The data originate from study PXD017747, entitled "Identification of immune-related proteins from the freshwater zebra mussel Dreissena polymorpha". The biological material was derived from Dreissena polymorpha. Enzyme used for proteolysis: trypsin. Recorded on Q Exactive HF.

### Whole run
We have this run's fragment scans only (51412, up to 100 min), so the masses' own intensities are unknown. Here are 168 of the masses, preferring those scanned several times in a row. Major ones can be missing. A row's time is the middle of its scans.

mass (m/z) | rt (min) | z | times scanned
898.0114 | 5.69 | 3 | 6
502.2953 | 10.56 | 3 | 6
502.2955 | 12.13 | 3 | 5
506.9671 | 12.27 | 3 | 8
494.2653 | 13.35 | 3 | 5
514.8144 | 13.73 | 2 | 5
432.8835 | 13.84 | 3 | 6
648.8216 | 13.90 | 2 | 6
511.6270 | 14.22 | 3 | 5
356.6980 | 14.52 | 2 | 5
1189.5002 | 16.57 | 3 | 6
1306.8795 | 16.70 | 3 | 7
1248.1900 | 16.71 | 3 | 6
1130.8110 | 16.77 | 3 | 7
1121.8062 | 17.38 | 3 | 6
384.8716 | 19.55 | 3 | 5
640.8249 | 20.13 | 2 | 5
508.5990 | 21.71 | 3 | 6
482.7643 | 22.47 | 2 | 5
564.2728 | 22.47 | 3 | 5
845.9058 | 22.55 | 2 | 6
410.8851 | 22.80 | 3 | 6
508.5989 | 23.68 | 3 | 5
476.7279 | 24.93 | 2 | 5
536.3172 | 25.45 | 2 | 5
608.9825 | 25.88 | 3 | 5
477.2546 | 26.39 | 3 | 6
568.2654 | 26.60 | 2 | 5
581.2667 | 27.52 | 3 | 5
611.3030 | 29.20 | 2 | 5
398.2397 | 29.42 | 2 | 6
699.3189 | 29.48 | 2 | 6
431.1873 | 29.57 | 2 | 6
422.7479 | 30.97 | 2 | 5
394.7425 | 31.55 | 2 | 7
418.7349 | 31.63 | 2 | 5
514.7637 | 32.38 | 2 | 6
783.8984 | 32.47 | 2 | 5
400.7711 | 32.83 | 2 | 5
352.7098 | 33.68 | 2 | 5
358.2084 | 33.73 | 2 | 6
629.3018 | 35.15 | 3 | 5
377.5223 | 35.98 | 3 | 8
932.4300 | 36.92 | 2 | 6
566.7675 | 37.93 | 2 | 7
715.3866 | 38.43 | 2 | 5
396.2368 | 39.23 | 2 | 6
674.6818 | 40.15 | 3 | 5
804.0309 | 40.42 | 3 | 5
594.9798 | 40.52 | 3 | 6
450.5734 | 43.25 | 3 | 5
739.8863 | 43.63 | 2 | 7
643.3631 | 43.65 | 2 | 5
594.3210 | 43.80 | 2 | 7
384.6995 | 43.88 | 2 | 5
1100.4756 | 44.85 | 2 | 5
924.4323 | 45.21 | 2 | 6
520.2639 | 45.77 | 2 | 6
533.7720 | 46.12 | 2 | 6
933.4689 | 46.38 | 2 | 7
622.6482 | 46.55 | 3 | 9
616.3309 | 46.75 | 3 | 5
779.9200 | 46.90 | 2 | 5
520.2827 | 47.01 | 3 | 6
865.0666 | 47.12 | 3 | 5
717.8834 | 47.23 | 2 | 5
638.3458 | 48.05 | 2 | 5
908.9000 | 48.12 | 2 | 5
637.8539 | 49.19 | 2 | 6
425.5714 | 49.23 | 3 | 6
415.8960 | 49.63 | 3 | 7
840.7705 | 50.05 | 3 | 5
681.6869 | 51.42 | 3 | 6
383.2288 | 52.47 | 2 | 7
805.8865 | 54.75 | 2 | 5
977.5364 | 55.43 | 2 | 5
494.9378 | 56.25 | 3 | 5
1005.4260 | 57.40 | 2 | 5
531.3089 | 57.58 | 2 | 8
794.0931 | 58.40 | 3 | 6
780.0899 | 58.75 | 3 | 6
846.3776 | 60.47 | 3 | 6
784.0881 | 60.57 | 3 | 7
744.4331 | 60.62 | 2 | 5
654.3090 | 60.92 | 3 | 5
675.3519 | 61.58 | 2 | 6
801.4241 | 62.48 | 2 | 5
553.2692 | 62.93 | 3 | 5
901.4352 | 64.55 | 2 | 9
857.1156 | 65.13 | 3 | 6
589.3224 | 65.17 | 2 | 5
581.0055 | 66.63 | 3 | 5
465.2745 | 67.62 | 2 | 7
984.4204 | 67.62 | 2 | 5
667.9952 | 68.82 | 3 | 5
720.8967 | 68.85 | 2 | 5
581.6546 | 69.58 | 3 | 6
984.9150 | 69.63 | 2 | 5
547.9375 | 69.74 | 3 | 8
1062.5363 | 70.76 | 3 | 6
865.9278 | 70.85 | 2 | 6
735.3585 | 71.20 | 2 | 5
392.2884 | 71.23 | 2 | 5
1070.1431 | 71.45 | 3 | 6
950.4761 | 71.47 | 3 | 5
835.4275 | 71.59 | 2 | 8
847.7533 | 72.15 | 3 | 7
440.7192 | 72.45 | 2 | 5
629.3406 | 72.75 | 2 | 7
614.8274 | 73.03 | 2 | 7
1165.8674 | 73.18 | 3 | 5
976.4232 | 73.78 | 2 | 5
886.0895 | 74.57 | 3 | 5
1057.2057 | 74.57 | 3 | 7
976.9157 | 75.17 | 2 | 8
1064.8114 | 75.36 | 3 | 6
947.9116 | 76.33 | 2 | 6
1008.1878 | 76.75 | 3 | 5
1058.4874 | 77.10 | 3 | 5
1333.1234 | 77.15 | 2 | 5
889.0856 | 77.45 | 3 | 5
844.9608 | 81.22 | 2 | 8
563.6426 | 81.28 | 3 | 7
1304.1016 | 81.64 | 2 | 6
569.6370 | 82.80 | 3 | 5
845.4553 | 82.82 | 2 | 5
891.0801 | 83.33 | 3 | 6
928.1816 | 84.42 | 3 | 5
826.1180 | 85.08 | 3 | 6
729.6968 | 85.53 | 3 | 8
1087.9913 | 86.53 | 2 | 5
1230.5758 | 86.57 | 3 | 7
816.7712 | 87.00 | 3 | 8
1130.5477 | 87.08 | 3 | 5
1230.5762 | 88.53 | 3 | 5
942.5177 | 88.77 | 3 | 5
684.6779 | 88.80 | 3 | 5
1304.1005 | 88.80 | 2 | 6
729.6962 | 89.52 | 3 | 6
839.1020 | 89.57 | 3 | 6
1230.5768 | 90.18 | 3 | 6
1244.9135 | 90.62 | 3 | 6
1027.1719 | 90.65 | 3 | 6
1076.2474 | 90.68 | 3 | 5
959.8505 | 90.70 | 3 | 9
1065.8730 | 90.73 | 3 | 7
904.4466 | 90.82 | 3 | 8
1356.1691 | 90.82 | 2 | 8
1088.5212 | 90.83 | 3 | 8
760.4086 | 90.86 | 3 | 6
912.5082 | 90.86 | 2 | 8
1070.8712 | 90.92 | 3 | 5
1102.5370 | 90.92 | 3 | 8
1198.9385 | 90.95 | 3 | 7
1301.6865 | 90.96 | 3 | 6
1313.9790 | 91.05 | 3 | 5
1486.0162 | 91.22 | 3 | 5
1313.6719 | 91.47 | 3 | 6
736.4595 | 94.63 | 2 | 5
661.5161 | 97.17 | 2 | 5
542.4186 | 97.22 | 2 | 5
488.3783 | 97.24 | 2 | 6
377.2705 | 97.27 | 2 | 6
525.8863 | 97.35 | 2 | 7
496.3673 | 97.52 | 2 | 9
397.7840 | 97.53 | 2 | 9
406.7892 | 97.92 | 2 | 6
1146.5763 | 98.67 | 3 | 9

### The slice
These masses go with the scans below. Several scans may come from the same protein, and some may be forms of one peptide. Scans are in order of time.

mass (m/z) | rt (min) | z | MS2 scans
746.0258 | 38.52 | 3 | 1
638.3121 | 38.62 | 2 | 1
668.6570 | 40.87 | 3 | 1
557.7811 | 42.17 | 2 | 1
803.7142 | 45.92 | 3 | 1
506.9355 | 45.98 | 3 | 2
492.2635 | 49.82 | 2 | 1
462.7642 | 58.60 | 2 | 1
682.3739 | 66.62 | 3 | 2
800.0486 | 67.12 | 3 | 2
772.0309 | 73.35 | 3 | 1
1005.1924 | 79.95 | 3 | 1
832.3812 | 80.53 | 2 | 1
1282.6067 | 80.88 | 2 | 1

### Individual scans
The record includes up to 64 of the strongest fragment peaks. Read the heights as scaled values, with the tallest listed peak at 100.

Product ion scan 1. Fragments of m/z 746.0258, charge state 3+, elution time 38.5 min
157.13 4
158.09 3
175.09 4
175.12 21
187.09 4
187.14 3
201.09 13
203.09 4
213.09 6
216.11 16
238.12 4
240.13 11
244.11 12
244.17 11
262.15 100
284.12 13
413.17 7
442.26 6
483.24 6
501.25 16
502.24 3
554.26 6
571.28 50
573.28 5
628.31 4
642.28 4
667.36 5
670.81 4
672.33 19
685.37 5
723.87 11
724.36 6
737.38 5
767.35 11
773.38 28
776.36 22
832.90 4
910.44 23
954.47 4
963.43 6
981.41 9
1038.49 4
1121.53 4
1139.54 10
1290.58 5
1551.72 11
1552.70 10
Peak identities: 175.12 (y1) | 262.15 (y2) | 571.28 (y5) | 672.33 (y6) | 773.38 (y7) | 910.44 (y8) | 1038.49 (y9) | 1139.54 (y10) | 1551.72 (y14) | 776.36 (y14++) | 832.90 (y15++) | 244.11 (b2) | 501.25 (b4) | 685.37 (b6) | 158.09 (y1-NH3) | 554.26 (y5-NH3) | 1121.53 (y10-H2O) | 767.35 (y14-H2O++) | 483.24 (b4-H2O) | 667.36 (b6-H2O) | 216.11 (a2) | 201.09 (int(EA)) | 213.09 (int(PD)) | 284.12 (int(PDA)) | 413.17 (int(PDAE)) | 442.26 (int(KEAL))
Peptide call: GWKEALPDAETQHTTPPDSR
Confidence: firm, 99%
Source protein: Saccharopine dehydrogenase NADP binding domain-containing protein (DPMN_088343, A0A9D4KTX7)

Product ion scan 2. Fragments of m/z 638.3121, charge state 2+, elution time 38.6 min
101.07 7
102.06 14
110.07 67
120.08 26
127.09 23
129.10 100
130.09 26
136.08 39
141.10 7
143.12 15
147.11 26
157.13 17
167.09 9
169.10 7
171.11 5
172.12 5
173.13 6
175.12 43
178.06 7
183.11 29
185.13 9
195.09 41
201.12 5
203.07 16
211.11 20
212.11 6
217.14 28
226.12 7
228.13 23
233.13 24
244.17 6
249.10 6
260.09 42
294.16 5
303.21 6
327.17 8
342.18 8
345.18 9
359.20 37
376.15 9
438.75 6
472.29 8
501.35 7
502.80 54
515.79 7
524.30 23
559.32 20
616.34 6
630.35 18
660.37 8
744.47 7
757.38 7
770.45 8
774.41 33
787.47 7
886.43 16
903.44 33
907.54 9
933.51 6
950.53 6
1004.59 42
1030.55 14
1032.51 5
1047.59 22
Peak identities: 175.12 (y1) | 359.20 (y3) | 472.29 (y4) | 559.32 (y5) | 660.37 (y6) | 774.41 (y7) | 903.44 (y8) | 203.07 (b2) | 260.09 (b3) | 342.18 (y3-NH3) | 757.38 (y7-NH3) | 886.43 (y8-NH3) | 102.06 (Imm-E)
Peptide call: SDGLENTSLPSR
Confidence: firm, 99%
Source protein: Uncharacterized protein (DPMN_072620, A0A9D4BXM1)

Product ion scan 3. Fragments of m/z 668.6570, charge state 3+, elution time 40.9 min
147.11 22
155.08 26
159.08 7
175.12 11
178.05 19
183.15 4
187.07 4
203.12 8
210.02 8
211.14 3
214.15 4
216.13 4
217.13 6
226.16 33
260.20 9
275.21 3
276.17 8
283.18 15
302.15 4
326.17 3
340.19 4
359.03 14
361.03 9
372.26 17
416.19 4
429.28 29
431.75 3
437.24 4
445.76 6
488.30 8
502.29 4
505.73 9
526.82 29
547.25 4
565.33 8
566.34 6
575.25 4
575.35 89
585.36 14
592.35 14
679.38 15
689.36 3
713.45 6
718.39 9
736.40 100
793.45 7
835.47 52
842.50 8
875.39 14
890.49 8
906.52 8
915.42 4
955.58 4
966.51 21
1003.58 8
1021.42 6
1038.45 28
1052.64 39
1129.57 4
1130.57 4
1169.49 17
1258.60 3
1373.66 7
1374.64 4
Peak identities: no assignments
Peptide call: not identified
Part of the spectrum fits: DAPPLEKPEVIK, 2+, precursor 668.38. Ions: 147.11 (y1) | 187.07 (b2) | 260.20 (y2) | 585.36 (y5) | 713.45 (y6) | 842.50 (y7) | 955.58 (y8) | 1052.64 (y9)

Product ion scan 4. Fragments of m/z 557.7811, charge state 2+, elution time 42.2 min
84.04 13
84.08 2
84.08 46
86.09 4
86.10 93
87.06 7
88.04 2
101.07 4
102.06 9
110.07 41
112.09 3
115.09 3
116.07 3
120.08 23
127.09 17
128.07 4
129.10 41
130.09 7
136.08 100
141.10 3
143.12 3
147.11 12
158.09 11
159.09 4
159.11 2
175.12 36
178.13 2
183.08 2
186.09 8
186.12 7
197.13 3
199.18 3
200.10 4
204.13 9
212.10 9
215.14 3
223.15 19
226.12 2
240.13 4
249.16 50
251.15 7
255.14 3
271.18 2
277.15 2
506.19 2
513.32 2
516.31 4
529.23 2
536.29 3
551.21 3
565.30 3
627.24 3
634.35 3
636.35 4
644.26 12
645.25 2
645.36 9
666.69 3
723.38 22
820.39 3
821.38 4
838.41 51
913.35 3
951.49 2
Peak identities: 175.12 (y1) | 636.35 (y5) | 723.38 (y6) | 838.41 (y7) | 951.49 (y8) | 277.15 (b2) | 158.09 (y1-NH3) | 271.18 (y2-NH3) | 821.38 (y7-NH3) | 249.16 (a2) | 186.09 (int(AN)) | 86.10 (Imm-L/I) | 87.06 (Imm-N) | 88.04 (Imm-D) | 112.09 (Imm-R-NH3) | 136.08 (Imm-Y)
Peptide call: YIDSANYIR
Confidence: firm, 99%
Source protein: Mitochondrial import inner membrane translocase subunit (DPMN_112275, A0A9D4QPS0)

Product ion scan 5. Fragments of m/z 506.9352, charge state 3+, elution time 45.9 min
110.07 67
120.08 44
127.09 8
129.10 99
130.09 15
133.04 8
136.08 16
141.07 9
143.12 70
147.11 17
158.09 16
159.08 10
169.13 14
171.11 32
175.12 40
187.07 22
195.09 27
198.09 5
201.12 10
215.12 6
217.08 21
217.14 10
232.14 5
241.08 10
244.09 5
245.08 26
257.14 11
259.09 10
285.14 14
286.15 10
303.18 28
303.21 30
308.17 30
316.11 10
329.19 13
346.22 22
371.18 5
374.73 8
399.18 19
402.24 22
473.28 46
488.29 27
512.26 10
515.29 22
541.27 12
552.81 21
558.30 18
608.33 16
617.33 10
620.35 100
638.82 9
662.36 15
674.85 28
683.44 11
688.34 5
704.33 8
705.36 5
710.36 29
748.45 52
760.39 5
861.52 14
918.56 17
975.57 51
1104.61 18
Peak identities: 175.12 (y1) | 232.14 (y2) | 303.18 (y3) | 402.24 (y4) | 473.28 (y5) | 620.35 (y6) | 748.45 (y7) | 374.73 (y7++) | 861.52 (y8) | 918.56 (y9) | 975.57 (y10) | 488.29 (y10++) | 1104.61 (y11) | 552.81 (y11++) | 617.33 (y12++) | 674.85 (y13++) | 710.36 (y14++) | 171.11 (b2) | 158.09 (y1-NH3) | 215.12 (y2-NH3) | 286.15 (y3-NH3) | 608.33 (y12-H2O++) | 143.12 (a2) | 159.08 (int(AD-CO)) | 187.07 (int(AD)) | 217.08 (int(DE-CO)) | 241.08 (int(EE-H2O)) | 244.09 (int(EGG)) | 245.08 (int(DE)) | 259.09 (int(EE)) | 316.11 (int(ADE)) | 120.08 (Imm-F)
Peptide call: VADEEGGLKFAVAGR
Confidence: firm, 99%
Source protein: Saccharopine dehydrogenase NADP binding domain-containing protein (DPMN_088343, A0A9D4KTX7)

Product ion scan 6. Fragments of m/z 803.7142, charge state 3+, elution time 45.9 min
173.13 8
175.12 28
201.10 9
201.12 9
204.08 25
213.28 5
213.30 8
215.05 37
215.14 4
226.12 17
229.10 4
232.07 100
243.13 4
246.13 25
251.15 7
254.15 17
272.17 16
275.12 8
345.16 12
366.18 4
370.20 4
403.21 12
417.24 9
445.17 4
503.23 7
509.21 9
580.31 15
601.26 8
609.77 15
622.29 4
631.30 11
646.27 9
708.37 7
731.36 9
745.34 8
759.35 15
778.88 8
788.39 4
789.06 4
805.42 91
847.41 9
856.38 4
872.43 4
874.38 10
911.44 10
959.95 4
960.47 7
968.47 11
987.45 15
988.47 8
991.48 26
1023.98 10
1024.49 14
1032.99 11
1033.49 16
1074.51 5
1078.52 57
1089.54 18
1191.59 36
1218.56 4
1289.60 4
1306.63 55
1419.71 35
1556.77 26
Peak identities: 175.12 (y1) | 417.24 (y3) | 580.31 (y4) | 708.37 (y5) | 805.42 (y6) | 403.21 (y6++) | 991.48 (y8) | 1078.52 (y9) | 1191.59 (y10) | 1306.63 (y11) | 1419.71 (y12) | 1556.77 (y13) | 778.88 (y13++) | 847.41 (y14++) | 911.44 (y16++) | 968.47 (y17++) | 1032.99 (y18++) | 1089.54 (y19++) | 232.07 (b2) | 345.16 (b3) | 609.77 (b11++) | 788.39 (y6-NH3) | 1289.60 (y11-NH3) | 959.95 (y17-NH3++) | 1023.98 (y18-H2O++) | 1024.49 (y18-NH3++) | 601.26 (b11-NH3++) | 204.08 (a2) | 173.13 (int(IS-CO)) | 201.12 (int(IS)) | 215.14 (int(IE-CO)) | 226.12 (int(PQ)) | 243.13 (int(IE)) | 251.15 (int(HI)) | 275.12 (int(HH)) | 366.18 (int(HID)) | 503.23 (int(HHID)) | 1033.49 (y18++ iso1)
Peptide call: AC[+57.0215]IENGAHHIDISGEPQYLER
Confidence: firm, 99%
Source protein: Saccharopine dehydrogenase NADP binding domain-containing protein (DPMN_088343, A0A9D4KTX7)

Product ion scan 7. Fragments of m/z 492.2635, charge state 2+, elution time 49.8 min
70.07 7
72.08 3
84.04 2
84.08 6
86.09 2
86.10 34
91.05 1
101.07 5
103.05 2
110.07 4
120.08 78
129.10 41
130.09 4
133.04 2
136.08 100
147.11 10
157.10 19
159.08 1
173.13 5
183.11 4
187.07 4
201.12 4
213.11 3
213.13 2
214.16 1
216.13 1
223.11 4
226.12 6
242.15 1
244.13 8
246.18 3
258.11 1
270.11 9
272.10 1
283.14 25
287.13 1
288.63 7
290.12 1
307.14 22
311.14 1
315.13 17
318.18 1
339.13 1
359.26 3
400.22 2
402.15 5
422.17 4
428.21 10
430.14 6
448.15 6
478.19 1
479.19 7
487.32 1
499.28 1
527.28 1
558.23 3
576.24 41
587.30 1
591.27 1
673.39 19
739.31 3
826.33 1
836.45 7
Peak identities: 147.11 (y1) | 246.18 (y2) | 359.26 (y3) | 487.32 (y4) | 673.39 (y6) | 836.45 (y7) | 311.14 (b2) | 129.10 (y1-H2O) | 130.09 (y1-NH3) | 479.19 (b4-H2O) | 283.14 (a2) | 159.08 (int(GE-CO)) | 187.07 (int(GE)) | 214.16 (int(QL-CO)) | 242.15 (int(QL)) | 258.11 (int(EQ)) | 315.13 (int(GEQ)) | 428.21 (int(GEQL)) | 478.19 (int(YGEQ)) | 72.08 (Imm-V) | 84.04 (Imm-E-H2O) | 84.08 (Imm-K-NH3) | 86.10 (Imm-L/I) | 101.07 (Imm-Q) | 120.08 (Imm-F) | 136.08 (Imm-Y)
Peptide call: FYGEQLVK
Confidence: firm, 98%
Source protein: Saccharopine dehydrogenase NADP binding domain-containing protein (DPMN_088343, A0A9D4KTX7)

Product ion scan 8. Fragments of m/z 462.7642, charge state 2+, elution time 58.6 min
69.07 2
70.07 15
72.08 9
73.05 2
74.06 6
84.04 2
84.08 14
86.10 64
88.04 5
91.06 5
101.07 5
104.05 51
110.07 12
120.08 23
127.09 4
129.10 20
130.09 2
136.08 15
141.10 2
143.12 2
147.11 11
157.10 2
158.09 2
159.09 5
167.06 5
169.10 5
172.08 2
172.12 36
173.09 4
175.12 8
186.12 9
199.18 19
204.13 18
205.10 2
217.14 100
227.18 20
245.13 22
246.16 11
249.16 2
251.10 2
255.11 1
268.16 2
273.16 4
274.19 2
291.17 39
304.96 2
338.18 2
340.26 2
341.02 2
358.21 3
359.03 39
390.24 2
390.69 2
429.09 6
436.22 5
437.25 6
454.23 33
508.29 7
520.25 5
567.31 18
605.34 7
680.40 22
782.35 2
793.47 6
Peak identities: 147.11 (y1) | 204.13 (y2) | 291.17 (y3) | 454.23 (y4) | 567.31 (y5) | 680.40 (y6) | 793.47 (y7) | 245.13 (b2) | 358.21 (b3) | 129.10 (y1-H2O) | 130.09 (y1-NH3) | 186.12 (y2-H2O) | 273.16 (y3-H2O) | 436.22 (y4-H2O) | 217.14 (a2) | 199.18 (int(LL-CO)) | 227.18 (int(LL)) | 251.10 (int(YS)) | 340.26 (int(LLL)) | 390.24 (int(LLY)) | 84.08 (Imm-K-NH3) | 86.10 (Imm-L/I) | 104.05 (Imm-M) | 136.08 (Imm-Y)
Peptide call: MLLLYSGK
Confidence: firm, 99%
Source protein: Saccharopine dehydrogenase NADP binding domain-containing protein (DPMN_088343, A0A9D4KTX7)
Probably co-isolated: DRTFFDPAVYR, 3+, precursor 462.90. Ions: 175.12 (y1) | 437.25 (y3) | 508.29 (y4) | 520.25 (b4) | 605.34 (y5) | 782.35 (b6)

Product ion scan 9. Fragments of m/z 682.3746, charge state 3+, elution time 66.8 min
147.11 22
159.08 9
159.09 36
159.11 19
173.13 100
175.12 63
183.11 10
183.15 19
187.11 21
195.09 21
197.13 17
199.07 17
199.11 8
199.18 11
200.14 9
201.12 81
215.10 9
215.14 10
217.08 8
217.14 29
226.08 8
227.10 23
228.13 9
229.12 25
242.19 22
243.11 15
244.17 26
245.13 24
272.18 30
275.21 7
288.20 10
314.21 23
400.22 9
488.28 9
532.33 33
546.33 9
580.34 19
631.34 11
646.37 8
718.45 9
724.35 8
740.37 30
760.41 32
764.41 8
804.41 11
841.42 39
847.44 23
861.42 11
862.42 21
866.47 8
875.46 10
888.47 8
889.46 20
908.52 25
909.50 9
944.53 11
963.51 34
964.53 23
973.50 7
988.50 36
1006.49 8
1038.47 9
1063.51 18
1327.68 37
Peak identities: 147.11 (y1) | 275.21 (y2) | 580.34 (y5) | 740.37 (y6) | 841.42 (y7) | 988.50 (y8) | 1327.68 (y11) | 866.47 (y14++) | 201.12 (b2) | 314.21 (b3) | 718.45 (b6) | 944.53 (b8) | 183.11 (b2-H2O) | 173.13 (a2)
Peptide call: SLILKYPEIFTC[+57.0215]GTFKK
Confidence: firm, 99%
Source protein: Saccharopine dehydrogenase NADP binding domain-containing protein (DPMN_088343, A0A9D4KTX7)

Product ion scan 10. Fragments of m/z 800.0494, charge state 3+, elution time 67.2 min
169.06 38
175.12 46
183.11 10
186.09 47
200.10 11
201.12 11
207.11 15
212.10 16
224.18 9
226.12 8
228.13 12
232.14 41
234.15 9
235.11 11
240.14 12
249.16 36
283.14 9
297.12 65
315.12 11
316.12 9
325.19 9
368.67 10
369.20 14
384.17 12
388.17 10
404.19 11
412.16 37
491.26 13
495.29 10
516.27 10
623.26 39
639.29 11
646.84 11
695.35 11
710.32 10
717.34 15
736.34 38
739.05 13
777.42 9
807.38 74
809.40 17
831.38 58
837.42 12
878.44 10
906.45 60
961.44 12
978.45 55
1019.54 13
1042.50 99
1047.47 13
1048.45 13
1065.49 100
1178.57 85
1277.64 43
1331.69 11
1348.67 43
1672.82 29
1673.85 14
Peak identities: 175.12 (y1) | 232.14 (y2) | 369.20 (y3) | 516.27 (y4) | 717.34 (y6) | 831.38 (y7) | 978.45 (y8) | 1065.49 (y9) | 1178.57 (y10) | 1277.64 (y11) | 1348.67 (y12) | 1042.50 (y19++) | 1047.47 (y9-H2O) | 1048.45 (y9-NH3) | 169.06 (b2-H2O) | 297.12 (b3-H2O) | 183.11 (int(LS-H2O)) | 186.09 (int(GQ)) | 201.12 (int(LS)) | 207.11 (int(SF-CO)) | 212.10 (int(PN)) | 226.12 (int(QP)) | 228.13 (int(NL)) | 235.11 (int(SF)) | 283.14 (int(GQP)) | 325.19 (int(PNL)) | 412.16 (int(PPGC[+57.0215])) | 623.26 (int(PPGC[+57.0215]PN)) | 639.29 (int(PGC[+57.0215]PNL))
Peptide call: EGQPPGC[+57.0215]PNLAVLSFNNSFHGR
Confidence: firm, 99%
Source protein: (S)-3-amino-2-methylpropionate transaminase (DPMN_032975, A0A9D4RIS5)

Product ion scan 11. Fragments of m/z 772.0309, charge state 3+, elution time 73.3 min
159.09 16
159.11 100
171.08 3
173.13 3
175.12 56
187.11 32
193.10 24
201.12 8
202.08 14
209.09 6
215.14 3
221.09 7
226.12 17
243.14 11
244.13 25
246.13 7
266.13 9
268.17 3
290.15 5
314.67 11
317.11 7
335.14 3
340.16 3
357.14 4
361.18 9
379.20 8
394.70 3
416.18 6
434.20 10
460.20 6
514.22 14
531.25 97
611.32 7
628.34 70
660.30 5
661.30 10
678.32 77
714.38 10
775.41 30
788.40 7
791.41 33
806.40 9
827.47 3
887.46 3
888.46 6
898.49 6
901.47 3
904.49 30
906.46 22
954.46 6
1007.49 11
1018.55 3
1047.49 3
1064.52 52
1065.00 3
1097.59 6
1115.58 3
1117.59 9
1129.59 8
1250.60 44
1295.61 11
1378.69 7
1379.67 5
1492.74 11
Peak identities: 175.12 (y1) | 290.15 (y2) | 434.20 (y4) | 531.25 (y5) | 266.13 (y5++) | 678.32 (y6) | 791.41 (y7) | 904.49 (y8) | 1378.69 (y11) | 1492.74 (y12) | 954.46 (y16++) | 187.11 (b2) | 244.13 (b3) | 209.09 (y4-NH3++) | 514.22 (y5-NH3) | 661.30 (y6-NH3) | 887.46 (y8-NH3) | 226.12 (b3-H2O) | 1047.49 (b10-NH3) | 159.11 (a2) | 193.10 (int(GY-CO)) | 202.08 (int(NS)) | 221.09 (int(GY)) | 243.14 (int(NK)) | 317.11 (int(NSD)) | 335.14 (int(GYN)) | 357.14 (int(PGSD)) | 416.18 (int(NSDV)) | 460.20 (int(WC[+57.0215]L)) | 159.09 (Imm-W)
Peptide call: SVGYNSDVNKWC[+57.0215]LIFPGSDR
Confidence: good, 90%
Source protein: Saccharopine dehydrogenase NADP binding domain-containing protein (DPMN_088343, A0A9D4KTX7)
Probably co-isolated: KDLYANTVLSGGSTMFPGIADR, 3+, precursor 771.72. Ions: 361.18 (y3) | 628.34 (y6) | 775.41 (y7) | 806.40 (b7) | 1295.61 (y13)

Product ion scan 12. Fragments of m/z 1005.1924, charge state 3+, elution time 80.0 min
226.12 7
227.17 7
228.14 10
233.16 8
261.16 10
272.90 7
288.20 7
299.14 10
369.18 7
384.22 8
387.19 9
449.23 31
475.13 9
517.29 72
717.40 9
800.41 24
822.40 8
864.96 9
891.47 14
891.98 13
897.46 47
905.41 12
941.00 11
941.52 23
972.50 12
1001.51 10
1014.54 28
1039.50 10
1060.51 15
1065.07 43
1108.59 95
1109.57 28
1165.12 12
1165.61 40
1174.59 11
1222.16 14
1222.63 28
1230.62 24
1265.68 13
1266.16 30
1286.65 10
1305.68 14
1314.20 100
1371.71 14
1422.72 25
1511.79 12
Peak identities: 517.29 (y4) | 800.41 (y7) | 897.46 (y8) | 449.23 (y8++) | 1060.51 (y9) | 1230.62 (y11) | 1511.79 (y14) | 891.47 (y16++) | 941.00 (y17++) | 1014.54 (y18++) | 1065.07 (y19++) | 1108.59 (y20++) | 1165.12 (y21++) | 1222.16 (y22++) | 1265.68 (y23++) | 1314.20 (y24++) | 1371.71 (y25++) | 387.19 (b4) | 1305.68 (y24-NH3++) | 369.18 (b4-H2O) | 228.14 (int(NL)) | 299.14 (int(PSN))
Peptide call: AVTDPSNLSTFVNRPALGIYPPADWVGR
Confidence: firm, 99%
Source protein: (S)-3-amino-2-methylpropionate transaminase (DPMN_032975, A0A9D4RIS5)

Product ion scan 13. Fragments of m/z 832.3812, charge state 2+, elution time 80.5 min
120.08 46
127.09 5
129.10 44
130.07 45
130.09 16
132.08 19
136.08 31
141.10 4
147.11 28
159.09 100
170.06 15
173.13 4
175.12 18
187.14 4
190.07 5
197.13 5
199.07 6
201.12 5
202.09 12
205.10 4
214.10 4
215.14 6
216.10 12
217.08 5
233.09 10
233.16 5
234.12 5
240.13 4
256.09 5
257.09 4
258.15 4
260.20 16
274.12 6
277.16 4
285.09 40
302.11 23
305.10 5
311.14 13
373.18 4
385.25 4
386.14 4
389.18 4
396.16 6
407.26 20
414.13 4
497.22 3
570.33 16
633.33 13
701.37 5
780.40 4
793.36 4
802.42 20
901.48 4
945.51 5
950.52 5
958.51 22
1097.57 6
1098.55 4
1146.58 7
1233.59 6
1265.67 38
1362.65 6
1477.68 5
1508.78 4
Peak identities: 147.11 (y1) | 260.20 (y2) | 407.26 (y3) | 570.33 (y4) | 701.37 (y5) | 802.42 (y6) | 901.48 (y7) | 958.51 (y8) | 1146.58 (y10) | 1233.59 (y11) | 1362.65 (y12) | 1477.68 (y13) | 302.11 (b2) | 129.10 (y1-H2O) | 130.09 (y1-NH3) | 274.12 (a2) | 173.13 (int(VT-CO)) | 199.07 (int(ES-H2O)) | 201.12 (int(VT)) | 205.10 (int(TM-CO)) | 217.08 (int(ES)) | 233.09 (int(TM)) | 311.14 (int(YF)) | 389.18 (int(MGVT)) | 120.08 (Imm-F) | 136.08 (Imm-Y) | 159.09 (Imm-W)
Peptide call: WDESGMGVTMYFIK
Confidence: firm, 99%
Source protein: TCTP domain-containing protein (DPMN_139283, A0A9D4G983)

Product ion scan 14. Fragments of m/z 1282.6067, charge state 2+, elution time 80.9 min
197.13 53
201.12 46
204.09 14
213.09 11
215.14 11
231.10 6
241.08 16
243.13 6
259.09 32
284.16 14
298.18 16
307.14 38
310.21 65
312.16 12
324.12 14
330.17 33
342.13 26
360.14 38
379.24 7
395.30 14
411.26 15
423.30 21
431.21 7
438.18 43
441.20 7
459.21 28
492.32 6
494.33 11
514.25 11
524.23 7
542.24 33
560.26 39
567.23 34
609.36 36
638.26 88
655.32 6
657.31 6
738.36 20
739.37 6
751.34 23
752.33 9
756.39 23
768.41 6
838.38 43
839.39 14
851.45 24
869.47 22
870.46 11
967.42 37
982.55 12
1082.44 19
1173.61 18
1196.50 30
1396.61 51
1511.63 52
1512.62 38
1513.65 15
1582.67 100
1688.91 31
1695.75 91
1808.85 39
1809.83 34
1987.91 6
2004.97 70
Peak identities: 307.14 (y2) | 438.18 (y3) | 567.23 (y4) | 638.26 (y5) | 751.34 (y6) | 838.38 (y7) | 967.42 (y8) | 1082.44 (y9) | 1196.50 (y10) | 1396.61 (y12) | 1511.63 (y13) | 1582.67 (y14) | 1695.75 (y15) | 1808.85 (y16) | 2004.97 (y18) | 201.12 (b2) | 330.17 (b3) | 459.21 (b4) | 560.26 (b5) | 657.31 (b6) | 756.39 (b7) | 869.47 (b8) | 982.55 (b9) | 1987.91 (y18-NH3) | 312.16 (b3-H2O) | 441.20 (b4-H2O) | 542.24 (b5-H2O) | 738.36 (b7-H2O) | 851.45 (b8-H2O) | 431.21 (a4) | 197.13 (int(PV)) | 213.09 (int(ET-H2O)) | 215.14 (int(LE-CO)) | 231.10 (int(ET)) | 241.08 (int(EE-H2O)) | 243.13 (int(LE)) | 259.09 (int(EE)) | 298.18 (int(TPV)) | 310.21 (int(PVI)) | 342.13 (int(EET-H2O)) | 360.14 (int(EET)) | 411.26 (int(TPVI)) | 423.30 (int(PVII)) | 494.33 (int(PVIIA)) | 609.36 (int(PVIIAD))
Peptide call: SLEETPVIIADISNDESIAEMC[+57.0215]K
Confidence: firm, 99%
Source protein: Saccharopine dehydrogenase NADP binding domain-containing protein (DPMN_088343, A0A9D4KTX7)

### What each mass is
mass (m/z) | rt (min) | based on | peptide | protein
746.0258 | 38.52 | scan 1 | GWKEALPDAETQHTTPPDSR | Saccharopine dehydrogenase NADP binding domain-containing protein (A0A9D4KTX7)
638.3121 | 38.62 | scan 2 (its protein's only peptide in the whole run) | SDGLENTSLPSR | Uncharacterized protein (A0A9D4BXM1) (rests on one peptide)
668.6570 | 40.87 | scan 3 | no label | -
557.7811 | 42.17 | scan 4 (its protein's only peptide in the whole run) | YIDSANYIR | Mitochondrial import inner membrane translocase subunit (A0A9D4QPS0) (rests on one peptide)
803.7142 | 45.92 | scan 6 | AC[+57.0215]IENGAHHIDISGEPQYLER | Saccharopine dehydrogenase NADP binding domain-containing protein (A0A9D4KTX7)
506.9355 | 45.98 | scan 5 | VADEEGGLKFAVAGR | Saccharopine dehydrogenase NADP binding domain-containing protein (A0A9D4KTX7)
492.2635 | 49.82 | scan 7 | FYGEQLVK | Saccharopine dehydrogenase NADP binding domain-containing protein (A0A9D4KTX7)
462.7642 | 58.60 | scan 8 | MLLLYSGK | Saccharopine dehydrogenase NADP binding domain-containing protein (A0A9D4KTX7)
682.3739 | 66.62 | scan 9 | SLILKYPEIFTC[+57.0215]GTFKK | Saccharopine dehydrogenase NADP binding domain-containing protein (A0A9D4KTX7)
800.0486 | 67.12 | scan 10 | EGQPPGC[+57.0215]PNLAVLSFNNSFHGR | (S)-3-amino-2-methylpropionate transaminase (A0A9D4RIS5)
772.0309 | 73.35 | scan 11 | SVGYNSDVNKWC[+57.0215]LIFPGSDR | Saccharopine dehydrogenase NADP binding domain-containing protein (A0A9D4KTX7)
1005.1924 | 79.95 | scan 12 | AVTDPSNLSTFVNRPALGIYPPADWVGR | (S)-3-amino-2-methylpropionate transaminase (A0A9D4RIS5)
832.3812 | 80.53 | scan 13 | WDESGMGVTMYFIK | TCTP domain-containing protein (A0A9D4G983)
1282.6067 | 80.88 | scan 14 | SLEETPVIIADISNDESIAEMC[+57.0215]K | Saccharopine dehydrogenase NADP binding domain-containing protein (A0A9D4KTX7)

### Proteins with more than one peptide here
- Scans 1, 5, 6, 7, 8, 9, 11 and 14: 8 peptides of Saccharopine dehydrogenase NADP binding domain-containing protein (DPMN_088343, A0A9D4KTX7). These scans cover residues 28-42, 61-83, 97-133, 226-245, 299-315 and 336-355 of its 426 residues.
- Scans 10 and 12: 2 peptides of (S)-3-amino-2-methylpropionate transaminase (DPMN_032975, A0A9D4RIS5). These scans cover residues 113-140 and 197-218 of its 499 residues.